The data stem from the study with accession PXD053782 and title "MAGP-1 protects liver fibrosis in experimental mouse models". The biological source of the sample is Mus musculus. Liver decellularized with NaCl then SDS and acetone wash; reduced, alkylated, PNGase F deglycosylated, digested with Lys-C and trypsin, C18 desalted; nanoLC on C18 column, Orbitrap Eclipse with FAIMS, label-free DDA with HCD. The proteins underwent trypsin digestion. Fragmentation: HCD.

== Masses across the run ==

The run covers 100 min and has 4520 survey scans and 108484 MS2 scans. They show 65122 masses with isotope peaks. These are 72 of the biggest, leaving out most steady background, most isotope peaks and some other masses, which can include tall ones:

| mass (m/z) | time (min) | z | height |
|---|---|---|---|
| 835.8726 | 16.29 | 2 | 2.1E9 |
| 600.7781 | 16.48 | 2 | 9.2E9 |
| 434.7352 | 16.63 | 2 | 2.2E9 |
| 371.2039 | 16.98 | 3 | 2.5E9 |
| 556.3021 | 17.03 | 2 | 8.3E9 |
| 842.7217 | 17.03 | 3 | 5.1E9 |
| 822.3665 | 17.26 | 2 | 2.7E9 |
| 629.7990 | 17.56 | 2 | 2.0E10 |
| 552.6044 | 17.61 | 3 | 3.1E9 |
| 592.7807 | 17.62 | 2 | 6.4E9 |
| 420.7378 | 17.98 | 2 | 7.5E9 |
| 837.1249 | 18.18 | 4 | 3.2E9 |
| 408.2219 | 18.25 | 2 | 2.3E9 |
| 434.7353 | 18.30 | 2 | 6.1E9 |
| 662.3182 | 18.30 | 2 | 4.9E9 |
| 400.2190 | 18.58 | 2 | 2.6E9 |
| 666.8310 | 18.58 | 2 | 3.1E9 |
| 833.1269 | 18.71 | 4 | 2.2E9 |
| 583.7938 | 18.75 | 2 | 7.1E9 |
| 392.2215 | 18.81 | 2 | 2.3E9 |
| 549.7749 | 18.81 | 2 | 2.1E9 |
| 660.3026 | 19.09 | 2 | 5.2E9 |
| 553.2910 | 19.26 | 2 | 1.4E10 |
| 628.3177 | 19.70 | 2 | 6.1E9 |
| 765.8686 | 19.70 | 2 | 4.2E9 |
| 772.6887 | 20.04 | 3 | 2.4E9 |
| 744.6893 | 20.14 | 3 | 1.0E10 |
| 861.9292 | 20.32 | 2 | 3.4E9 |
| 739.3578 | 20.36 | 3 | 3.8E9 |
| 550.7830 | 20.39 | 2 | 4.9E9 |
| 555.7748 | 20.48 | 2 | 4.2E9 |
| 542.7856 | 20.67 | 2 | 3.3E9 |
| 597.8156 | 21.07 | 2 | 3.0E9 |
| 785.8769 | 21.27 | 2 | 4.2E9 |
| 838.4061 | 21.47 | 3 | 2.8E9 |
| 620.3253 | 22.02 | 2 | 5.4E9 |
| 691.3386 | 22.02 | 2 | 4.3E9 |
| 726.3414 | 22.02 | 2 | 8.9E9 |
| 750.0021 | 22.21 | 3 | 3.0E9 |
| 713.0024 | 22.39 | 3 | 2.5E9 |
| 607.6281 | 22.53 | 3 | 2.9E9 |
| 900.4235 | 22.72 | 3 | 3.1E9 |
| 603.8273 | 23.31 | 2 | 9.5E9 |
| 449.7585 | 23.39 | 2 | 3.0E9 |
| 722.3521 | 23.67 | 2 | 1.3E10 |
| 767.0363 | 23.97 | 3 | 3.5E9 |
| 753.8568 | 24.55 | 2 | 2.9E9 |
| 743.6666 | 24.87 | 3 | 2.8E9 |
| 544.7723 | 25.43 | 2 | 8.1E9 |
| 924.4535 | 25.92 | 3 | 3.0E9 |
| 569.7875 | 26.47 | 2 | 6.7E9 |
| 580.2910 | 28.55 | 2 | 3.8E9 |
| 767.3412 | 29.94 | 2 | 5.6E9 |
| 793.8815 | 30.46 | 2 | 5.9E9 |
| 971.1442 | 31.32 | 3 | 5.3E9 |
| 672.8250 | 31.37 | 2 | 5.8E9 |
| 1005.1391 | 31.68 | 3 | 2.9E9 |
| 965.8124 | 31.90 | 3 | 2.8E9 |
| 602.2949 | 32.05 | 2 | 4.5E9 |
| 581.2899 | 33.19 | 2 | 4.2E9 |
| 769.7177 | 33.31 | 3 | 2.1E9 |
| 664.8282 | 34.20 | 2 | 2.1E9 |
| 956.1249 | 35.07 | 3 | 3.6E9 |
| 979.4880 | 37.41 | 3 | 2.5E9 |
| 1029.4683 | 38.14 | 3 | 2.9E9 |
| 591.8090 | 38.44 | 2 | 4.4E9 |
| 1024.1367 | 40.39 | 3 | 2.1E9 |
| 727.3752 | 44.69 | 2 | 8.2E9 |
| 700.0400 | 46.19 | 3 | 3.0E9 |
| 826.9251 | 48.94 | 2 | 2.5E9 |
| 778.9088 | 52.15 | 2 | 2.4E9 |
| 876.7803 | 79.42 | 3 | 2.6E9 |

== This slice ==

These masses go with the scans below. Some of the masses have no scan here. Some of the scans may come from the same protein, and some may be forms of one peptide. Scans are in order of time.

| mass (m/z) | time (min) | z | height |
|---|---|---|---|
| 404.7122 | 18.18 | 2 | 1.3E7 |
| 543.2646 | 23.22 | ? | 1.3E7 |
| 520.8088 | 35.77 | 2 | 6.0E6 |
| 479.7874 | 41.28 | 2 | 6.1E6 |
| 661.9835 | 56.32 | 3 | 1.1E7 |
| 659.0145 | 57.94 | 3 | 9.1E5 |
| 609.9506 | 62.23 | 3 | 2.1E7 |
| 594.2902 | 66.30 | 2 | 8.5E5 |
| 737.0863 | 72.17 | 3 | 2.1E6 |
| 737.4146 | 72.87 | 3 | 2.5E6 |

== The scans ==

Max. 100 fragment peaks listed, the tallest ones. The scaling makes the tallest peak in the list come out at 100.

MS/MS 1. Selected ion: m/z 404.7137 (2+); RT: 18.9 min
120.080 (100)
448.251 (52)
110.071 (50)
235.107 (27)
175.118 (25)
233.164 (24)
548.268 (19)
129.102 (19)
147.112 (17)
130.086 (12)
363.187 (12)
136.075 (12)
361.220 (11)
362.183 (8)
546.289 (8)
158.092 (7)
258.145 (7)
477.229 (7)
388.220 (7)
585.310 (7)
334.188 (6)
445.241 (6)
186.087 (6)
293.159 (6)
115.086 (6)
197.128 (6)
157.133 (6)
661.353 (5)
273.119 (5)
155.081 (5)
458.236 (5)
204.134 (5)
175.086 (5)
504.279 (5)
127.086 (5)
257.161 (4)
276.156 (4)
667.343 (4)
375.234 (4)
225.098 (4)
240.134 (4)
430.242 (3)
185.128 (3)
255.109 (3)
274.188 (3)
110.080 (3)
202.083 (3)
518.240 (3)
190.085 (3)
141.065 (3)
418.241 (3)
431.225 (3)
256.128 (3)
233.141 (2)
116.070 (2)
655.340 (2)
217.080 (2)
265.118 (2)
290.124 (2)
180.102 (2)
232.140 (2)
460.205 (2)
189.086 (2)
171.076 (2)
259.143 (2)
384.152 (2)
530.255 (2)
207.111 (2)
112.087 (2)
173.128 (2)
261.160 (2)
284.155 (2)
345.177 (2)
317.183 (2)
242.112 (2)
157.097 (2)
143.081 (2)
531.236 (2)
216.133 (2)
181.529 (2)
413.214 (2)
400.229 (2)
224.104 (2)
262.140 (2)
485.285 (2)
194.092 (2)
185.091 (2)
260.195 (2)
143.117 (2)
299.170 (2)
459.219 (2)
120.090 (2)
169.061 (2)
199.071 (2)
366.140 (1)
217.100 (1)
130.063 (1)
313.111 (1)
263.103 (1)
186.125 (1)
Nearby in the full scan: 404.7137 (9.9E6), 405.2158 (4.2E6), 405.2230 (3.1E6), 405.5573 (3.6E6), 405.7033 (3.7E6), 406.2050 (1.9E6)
Best hit: FLANSEK
Probability correct: 0.95
Other possibilities: none found
Explained peaks:
ion	m/z
y1	147.112
y2	276.156
y3	363.187
y4	477.229
y5	548.268
y6	661.353
b2	261.160
y1-H2O	129.102
y1-NH3	130.086
y2-H2O	258.145
y3-H2O	345.177
y4-H2O	459.219
y4-NH3	460.205
y5-H2O	530.255
y5-NH3	531.236
a2	233.164
ANS-H2O internal	255.109
ANS internal	273.119
LAN internal	299.170
immonium F	120.080

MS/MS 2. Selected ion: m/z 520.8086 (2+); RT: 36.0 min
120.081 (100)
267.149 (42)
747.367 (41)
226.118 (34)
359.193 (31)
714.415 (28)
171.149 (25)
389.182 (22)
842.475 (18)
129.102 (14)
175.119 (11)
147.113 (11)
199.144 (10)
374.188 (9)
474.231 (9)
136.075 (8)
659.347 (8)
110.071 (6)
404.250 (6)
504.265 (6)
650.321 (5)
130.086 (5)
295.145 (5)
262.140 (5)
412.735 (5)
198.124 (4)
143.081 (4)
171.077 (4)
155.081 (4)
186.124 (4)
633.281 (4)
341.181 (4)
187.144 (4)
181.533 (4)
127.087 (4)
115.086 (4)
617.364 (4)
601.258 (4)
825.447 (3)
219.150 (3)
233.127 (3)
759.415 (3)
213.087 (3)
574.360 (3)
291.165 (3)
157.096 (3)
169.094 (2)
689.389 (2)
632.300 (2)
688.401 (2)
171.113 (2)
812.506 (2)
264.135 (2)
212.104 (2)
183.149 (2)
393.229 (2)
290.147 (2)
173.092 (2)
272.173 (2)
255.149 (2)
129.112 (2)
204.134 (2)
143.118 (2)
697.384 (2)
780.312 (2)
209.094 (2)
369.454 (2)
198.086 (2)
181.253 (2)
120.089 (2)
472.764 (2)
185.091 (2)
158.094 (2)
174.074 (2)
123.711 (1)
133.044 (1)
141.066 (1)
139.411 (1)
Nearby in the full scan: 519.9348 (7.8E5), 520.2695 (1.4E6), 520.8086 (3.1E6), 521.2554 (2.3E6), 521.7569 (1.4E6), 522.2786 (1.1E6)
Best hit: VVGPNGLLSGK
Probability correct: 0.99
Other possibilities: none found
Explained peaks:
ion	m/z
y1	147.113
y2	204.134
y3	291.165
y4	404.250
y6	574.360
y7	688.401
y8²⁺	393.229
y9	842.475
b2	199.144
y1-H2O	129.102
y1-NH3	130.086
y2-H2O	186.124
y9-NH3	825.447
y9-H2O²⁺	412.735
a2	171.149

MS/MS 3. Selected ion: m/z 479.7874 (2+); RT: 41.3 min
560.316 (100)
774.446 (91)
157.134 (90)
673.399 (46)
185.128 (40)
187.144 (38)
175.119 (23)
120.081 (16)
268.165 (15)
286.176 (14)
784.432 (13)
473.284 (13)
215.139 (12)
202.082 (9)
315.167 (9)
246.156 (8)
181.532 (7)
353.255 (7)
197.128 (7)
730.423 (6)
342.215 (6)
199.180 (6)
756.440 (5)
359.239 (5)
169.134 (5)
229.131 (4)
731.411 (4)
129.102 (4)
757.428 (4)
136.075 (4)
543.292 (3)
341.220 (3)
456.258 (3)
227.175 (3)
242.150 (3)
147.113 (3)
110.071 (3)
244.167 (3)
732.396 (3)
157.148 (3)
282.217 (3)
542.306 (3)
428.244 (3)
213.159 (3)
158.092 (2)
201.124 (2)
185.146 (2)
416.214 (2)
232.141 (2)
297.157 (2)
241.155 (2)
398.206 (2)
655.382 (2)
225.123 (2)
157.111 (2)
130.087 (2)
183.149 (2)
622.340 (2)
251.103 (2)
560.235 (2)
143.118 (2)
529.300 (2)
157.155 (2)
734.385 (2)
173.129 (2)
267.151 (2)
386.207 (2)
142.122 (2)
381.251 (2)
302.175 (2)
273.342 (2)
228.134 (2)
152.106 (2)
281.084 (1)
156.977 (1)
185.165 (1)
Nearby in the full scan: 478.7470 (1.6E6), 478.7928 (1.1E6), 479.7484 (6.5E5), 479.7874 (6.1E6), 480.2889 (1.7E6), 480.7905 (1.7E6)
Best hit: ALTLSNLAR
Probability correct: 0.99
Other possibilities: none found
Explained peaks:
ion	m/z
y1	175.119
y2	246.156
y3	359.239
y4	473.284
y5	560.316
y6	673.399
y7	774.446
b2	185.128
b3	286.176
y1-NH3	158.092
y2-NH3	229.131
y3-NH3	342.215
y4-NH3	456.258
y5-H2O	542.306
y5-NH3	543.292
y6-H2O	655.382
y7-H2O	756.440
b3-H2O	268.165
b4-H2O	381.251
a2	157.134
LS-CO internal	173.129
LT-CO internal	187.144
LT-H2O internal	197.128
LS internal	201.124
SN internal	202.082
LT internal	215.139
NL internal	228.134
LSN-H2O internal	297.157
LSN internal	315.167
TLSN internal	416.214

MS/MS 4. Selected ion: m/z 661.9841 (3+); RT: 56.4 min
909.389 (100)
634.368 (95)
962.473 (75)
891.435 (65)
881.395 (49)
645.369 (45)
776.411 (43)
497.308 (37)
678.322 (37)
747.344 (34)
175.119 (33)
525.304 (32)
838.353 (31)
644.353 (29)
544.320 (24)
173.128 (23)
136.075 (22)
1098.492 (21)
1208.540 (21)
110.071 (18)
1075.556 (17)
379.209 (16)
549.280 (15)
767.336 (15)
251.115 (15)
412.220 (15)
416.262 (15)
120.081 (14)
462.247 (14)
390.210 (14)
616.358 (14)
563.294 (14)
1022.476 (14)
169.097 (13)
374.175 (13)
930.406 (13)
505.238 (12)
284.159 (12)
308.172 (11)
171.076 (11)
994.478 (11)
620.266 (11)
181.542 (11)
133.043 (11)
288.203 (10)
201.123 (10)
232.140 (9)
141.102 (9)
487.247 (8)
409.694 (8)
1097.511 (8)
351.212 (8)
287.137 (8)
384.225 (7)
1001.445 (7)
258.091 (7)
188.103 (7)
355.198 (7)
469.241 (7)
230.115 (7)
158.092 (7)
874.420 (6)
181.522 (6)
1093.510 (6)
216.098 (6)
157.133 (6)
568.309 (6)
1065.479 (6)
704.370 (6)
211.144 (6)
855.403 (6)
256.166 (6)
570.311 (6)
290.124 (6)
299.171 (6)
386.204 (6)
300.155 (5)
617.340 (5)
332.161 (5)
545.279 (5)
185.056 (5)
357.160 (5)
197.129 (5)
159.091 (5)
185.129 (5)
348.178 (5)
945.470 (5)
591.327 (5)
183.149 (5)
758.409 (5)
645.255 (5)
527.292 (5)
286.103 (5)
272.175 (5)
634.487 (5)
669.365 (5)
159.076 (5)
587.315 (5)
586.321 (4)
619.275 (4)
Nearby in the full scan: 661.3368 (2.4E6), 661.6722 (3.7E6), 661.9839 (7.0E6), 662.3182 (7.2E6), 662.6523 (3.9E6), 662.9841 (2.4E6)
Best hit: RGTFTDC(cam)ALAN(deam)MTQQIR
Probability correct: 0.99
Other possibilities: none found
Explained peaks:
ion	m/z
y1	175.119
y2	288.203
y3	416.262
y4	544.320
y5	645.369
y6	776.411
y7	891.435
y8	962.473
y9	1075.556
b3²⁺	158.092
b4	462.247
b5	563.294
b6	678.322
b7	838.353
b8	909.389
b9	1022.476
b10	1093.510
b11	1208.540
y4-NH3	527.292
b5-H2O	545.279
a8	881.395
a9	994.478
AL-CO internal	157.133
GT internal	159.076
AL internal	185.129
TQ internal	230.115
ALA internal	256.166
LAN(deam) internal	300.155
immonium F	120.081
immonium C(cam)	133.043

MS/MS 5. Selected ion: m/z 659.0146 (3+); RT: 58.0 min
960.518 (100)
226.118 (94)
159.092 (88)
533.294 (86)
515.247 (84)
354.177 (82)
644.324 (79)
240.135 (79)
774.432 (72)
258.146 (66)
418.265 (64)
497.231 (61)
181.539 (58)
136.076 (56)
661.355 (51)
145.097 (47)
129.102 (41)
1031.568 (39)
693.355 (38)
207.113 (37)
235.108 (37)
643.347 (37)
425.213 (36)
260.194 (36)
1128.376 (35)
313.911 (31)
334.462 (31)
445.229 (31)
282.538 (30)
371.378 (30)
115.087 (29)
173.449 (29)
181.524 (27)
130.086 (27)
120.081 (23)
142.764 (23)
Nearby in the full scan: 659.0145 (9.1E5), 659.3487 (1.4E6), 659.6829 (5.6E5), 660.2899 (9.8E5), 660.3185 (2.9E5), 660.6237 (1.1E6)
Best hit: GSIAYVPQQAWIQN(deam)GTIK
Probability correct: 0.90
Other possibilities: none found
Explained peaks:
ion	m/z
y2	260.194
y4	418.265
y5	533.294
y6	661.355
y7	774.432
y8	960.518
y9	1031.568
b3	258.146
y1-H2O	129.102
y1-NH3	130.086
y6-H2O	643.347
y6-NH3	644.324
b3-H2O	240.135
AY-CO internal	207.113
PQ internal	226.118
AY internal	235.108
PQQ internal	354.177
PQQA internal	425.213
immonium Y	136.076
immonium W	159.092

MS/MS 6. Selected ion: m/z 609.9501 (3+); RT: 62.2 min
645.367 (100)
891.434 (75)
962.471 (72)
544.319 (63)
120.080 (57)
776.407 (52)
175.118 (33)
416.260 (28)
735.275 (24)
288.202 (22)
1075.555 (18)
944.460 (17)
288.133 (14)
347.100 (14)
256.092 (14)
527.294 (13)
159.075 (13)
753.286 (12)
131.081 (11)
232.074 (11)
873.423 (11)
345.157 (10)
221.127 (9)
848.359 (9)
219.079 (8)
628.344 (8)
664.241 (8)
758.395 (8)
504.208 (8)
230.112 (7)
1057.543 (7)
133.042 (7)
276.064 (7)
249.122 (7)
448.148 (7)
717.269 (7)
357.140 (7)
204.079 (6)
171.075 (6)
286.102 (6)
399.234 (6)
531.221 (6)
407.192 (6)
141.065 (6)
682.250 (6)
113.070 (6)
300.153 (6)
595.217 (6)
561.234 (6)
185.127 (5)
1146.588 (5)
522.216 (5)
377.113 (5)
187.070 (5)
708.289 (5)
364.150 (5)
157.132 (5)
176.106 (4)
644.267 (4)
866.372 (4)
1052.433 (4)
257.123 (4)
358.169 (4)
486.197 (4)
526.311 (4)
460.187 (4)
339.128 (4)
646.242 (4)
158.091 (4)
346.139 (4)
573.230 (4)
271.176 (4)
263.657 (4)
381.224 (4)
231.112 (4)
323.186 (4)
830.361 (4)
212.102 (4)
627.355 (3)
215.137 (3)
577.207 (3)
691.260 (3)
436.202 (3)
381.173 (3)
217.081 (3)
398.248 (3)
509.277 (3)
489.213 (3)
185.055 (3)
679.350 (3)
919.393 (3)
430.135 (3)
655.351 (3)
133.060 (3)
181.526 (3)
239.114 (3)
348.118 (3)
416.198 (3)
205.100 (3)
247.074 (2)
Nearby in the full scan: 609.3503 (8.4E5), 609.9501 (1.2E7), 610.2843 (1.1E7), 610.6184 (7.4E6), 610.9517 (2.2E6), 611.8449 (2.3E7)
Compared with scan 4, the neutral mass is about 156.10 Da lighter. The peaks in common include that scan's y2, y3, y4, y5, y6, y7, y8 and y9. Shifted by that mass: that scan's b5 to 407.192 (b4 here), b6 to 522.216 (b5 here), b7 to 682.250 (b6 here), b8 to 753.286 (b7 here), b9 to 866.372 (b8 here).
Best hit: GTFTDC(cam)ALAN(deam)MTQQIR
Probability correct: 0.99
Other possibilities: none found
Explained peaks:
ion	m/z
y1	175.118
y2	288.202
y3	416.260
y4	544.319
y5	645.367
y5²⁺	323.186
y6	776.407
y7	891.434
y8	962.471
y9	1075.555
y10	1146.588
b2	159.075
b4	407.192
b5	522.216
b6	682.250
b7	753.286
b8	866.372
b10	1052.433
y1-NH3	158.091
y2-NH3	271.176
y3-H2O	398.248
y3-NH3	399.234
y4-H2O	526.311
y4-NH3	527.294
y5-H2O	627.355
y5-NH3	628.344
y6-H2O	758.395
y7-H2O	873.423
y8-H2O	944.460
y9-H2O	1057.543
b2-H2O	141.065
b3-H2O	288.133
b5-H2O	504.208
b6-H2O	664.241
b7-H2O	735.275
b8-H2O	848.359
b9-H2O	919.393
a2	131.081
AL-CO internal	157.132
AL internal	185.127
AN(deam) internal	187.070
C(cam)A-CO internal	204.079
TQ-H2O internal	212.102
TD internal	217.081
N(deam)M-CO internal	219.079
TF-CO internal	221.127
TQ internal	230.112
TF-H2O internal	231.112
C(cam)A internal	232.074
N(deam)M internal	247.074
TF internal	249.122
QQ internal	257.123
DC(cam) internal	276.064
LAN(deam) internal	300.153
C(cam)AL internal	345.157
FTD-H2O internal	346.139
DC(cam)A internal	347.100
TQQ internal	358.169
FTD internal	364.150
TDC(cam) internal	377.113
C(cam)ALA internal	416.198
TDC(cam)A internal	448.148
DC(cam)AL internal	460.187
MTQQ internal	489.213
immonium F	120.080
immonium C(cam)	133.042

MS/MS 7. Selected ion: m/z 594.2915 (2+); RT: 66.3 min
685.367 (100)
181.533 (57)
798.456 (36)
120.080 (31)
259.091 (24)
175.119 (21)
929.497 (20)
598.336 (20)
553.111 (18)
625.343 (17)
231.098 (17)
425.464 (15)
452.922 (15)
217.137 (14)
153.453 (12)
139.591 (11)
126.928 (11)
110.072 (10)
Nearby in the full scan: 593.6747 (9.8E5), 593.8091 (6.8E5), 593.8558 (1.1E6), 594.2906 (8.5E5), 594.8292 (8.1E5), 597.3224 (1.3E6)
Best hit: EEMISYFLR
Probability correct: 0.99
Other possibilities: none found
Explained peaks:
ion	m/z
y1	175.119
y4	598.336
y5	685.367
y6	798.456
y7	929.497
b2	259.091
a2	231.098
immonium F	120.080

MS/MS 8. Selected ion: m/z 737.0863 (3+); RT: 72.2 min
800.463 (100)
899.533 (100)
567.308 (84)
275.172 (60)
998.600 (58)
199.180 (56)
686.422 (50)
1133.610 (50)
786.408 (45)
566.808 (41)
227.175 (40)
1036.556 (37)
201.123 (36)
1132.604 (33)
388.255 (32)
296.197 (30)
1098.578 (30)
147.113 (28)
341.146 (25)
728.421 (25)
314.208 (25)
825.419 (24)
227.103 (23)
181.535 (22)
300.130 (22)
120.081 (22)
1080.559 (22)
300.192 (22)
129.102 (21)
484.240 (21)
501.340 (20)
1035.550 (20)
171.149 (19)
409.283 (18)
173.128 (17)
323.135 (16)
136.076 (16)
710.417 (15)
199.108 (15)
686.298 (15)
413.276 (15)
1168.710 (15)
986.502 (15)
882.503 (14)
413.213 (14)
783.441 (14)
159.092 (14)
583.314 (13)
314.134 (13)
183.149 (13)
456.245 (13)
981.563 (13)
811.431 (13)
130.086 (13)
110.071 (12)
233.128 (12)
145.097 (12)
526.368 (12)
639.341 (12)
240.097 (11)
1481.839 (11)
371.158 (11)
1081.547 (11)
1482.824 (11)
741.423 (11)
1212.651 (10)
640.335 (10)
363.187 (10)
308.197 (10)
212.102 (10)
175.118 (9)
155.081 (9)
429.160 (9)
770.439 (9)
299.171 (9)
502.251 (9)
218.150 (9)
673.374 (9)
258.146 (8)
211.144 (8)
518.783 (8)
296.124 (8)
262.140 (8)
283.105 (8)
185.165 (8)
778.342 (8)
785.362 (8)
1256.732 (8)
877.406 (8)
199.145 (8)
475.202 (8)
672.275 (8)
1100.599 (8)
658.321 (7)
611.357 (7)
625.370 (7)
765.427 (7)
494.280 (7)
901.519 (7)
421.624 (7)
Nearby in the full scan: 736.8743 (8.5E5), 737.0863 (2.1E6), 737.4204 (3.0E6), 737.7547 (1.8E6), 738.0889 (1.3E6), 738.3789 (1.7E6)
Best hit: ILSLVSDPESGIVVNGQLIGAK
Probability correct: 0.99
Other possibilities: none found
Explained peaks:
ion	m/z
y1	147.113
y2	218.150
y3	275.172
y4	388.255
y5	501.340
y7	686.422
y8	800.463
y9	899.533
y10	998.600
y12	1168.710
y15	1481.839
y15²⁺	741.423
b2	227.175
b3	314.208
b7	728.421
b11	1098.578
y1-H2O	129.102
y1-NH3	130.086
y2-NH3	201.123
y3-NH3	258.146
y8-NH3	783.441
y9-NH3	882.503
b3-H2O	296.197
b4-H2O	409.283
b11-H2O	1080.559
a2	199.180
VV-CO internal	171.149
PE-CO internal	199.108
VV internal	199.145
PE internal	227.103
PES-H2O internal	296.124
GQL internal	299.171
NGQ internal	300.130
SLV internal	300.192
PES internal	314.134
PESG internal	371.158
NGQL internal	413.213
LSLV internal	413.276
SDPE internal	429.160
PESGI internal	484.240
PESGIV internal	583.314

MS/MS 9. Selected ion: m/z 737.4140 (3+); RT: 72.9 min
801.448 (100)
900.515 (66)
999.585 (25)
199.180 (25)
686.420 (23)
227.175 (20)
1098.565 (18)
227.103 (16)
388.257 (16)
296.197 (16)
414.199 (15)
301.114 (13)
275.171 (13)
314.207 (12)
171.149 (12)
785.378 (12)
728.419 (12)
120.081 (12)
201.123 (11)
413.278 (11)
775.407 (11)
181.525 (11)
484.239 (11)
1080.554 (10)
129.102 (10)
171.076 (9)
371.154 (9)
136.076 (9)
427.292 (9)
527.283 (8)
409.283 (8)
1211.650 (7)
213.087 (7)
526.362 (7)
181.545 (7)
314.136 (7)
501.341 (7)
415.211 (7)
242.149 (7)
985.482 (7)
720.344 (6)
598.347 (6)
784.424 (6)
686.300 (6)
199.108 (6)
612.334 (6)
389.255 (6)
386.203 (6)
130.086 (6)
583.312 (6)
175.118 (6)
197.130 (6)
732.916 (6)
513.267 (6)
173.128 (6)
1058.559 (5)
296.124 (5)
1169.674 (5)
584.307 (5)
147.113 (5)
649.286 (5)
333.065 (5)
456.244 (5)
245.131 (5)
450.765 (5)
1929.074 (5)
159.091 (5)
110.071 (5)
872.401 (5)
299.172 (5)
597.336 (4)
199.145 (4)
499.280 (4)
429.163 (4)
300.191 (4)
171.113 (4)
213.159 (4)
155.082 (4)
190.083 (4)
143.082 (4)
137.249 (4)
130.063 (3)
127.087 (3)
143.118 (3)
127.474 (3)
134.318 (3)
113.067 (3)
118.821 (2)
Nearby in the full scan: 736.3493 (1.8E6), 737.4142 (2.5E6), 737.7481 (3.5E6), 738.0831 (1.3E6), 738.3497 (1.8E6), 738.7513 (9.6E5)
Against scan 8, this peptide measures about 0.98 Da heavier. The peaks in common include that scan's b3, b7, b11, y1, y3, y4, y5 and y7. Moved by the same mass: scan 8's y8 to 801.448, y9 to 900.515, y10 to 999.585.
Best hit: ILSLVSDPESGIVVN(deam)GQLIGAK
Probability correct: 0.99
Other possibilities: none found
Explained peaks:
ion	m/z
y1	147.113
y3	275.171
y4	388.257
y5	501.341
y7	686.420
y8	801.448
y9	900.515
y9²⁺	450.765
y10	999.585
b2	227.175
b3	314.207
b4	427.292
b5	526.362
b7	728.419
b11	1098.565
b12	1211.650
y1-H2O	129.102
y1-NH3	130.086
y2-NH3	201.123
y8-NH3	784.424
b3-H2O	296.197
b4-H2O	409.283
b11-H2O	1080.554
a2	199.180
GI-CO internal	143.118
GI internal	171.113
VV-CO internal	171.149
PE-CO internal	199.108
VV internal	199.145
DP internal	213.087
LV internal	213.159
PE internal	227.103
QL internal	242.149
PES-H2O internal	296.124
GQL internal	299.172
SLV internal	300.191
N(deam)GQ internal	301.114
PES internal	314.136
PESG internal	371.154
LSLV internal	413.278
N(deam)GQL internal	414.199
SDPE internal	429.163
PESGI internal	484.239
PESGIV internal	583.312

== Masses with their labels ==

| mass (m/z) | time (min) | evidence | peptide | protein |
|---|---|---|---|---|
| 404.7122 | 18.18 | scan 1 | FLANSEK | Abcc2 |
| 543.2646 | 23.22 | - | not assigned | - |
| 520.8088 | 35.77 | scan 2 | VVGPNGLLSGK | Abcc2 |
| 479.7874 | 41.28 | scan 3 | ALTLSNLAR | Abcc2 |
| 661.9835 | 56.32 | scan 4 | RGTFTDC(cam)ALAN(deam)MTQQIR | Col6a2 |
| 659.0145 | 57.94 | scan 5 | GSIAYVPQQAWIQN(deam)GTIK | Abcc2 |
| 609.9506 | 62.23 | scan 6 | GTFTDC(cam)ALAN(deam)MTQQIR | Col6a2 |
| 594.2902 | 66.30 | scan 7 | EEMISYFLR | Rasgrp2 |
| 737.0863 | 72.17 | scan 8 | ILSLVSDPESGIVVNGQLIGAK | Itih2 |
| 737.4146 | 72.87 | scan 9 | ILSLVSDPESGIVVN(deam)GQLIGAK | Itih2 |

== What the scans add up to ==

- Scans 1, 2, 3 and 5: 4 peptides of ATP-binding cassette sub-family C member 2 (Abcc2, Q8VI47). These scans cover residues 402-410, 697-714, 801-811 and 1180-1186 of its 1543 residues.
- Scans 4 and 6: 2 peptides of Collagen alpha-2(VI) chain (Col6a2, Q02788). These scans cover residues 145-161 of its 1034 residues.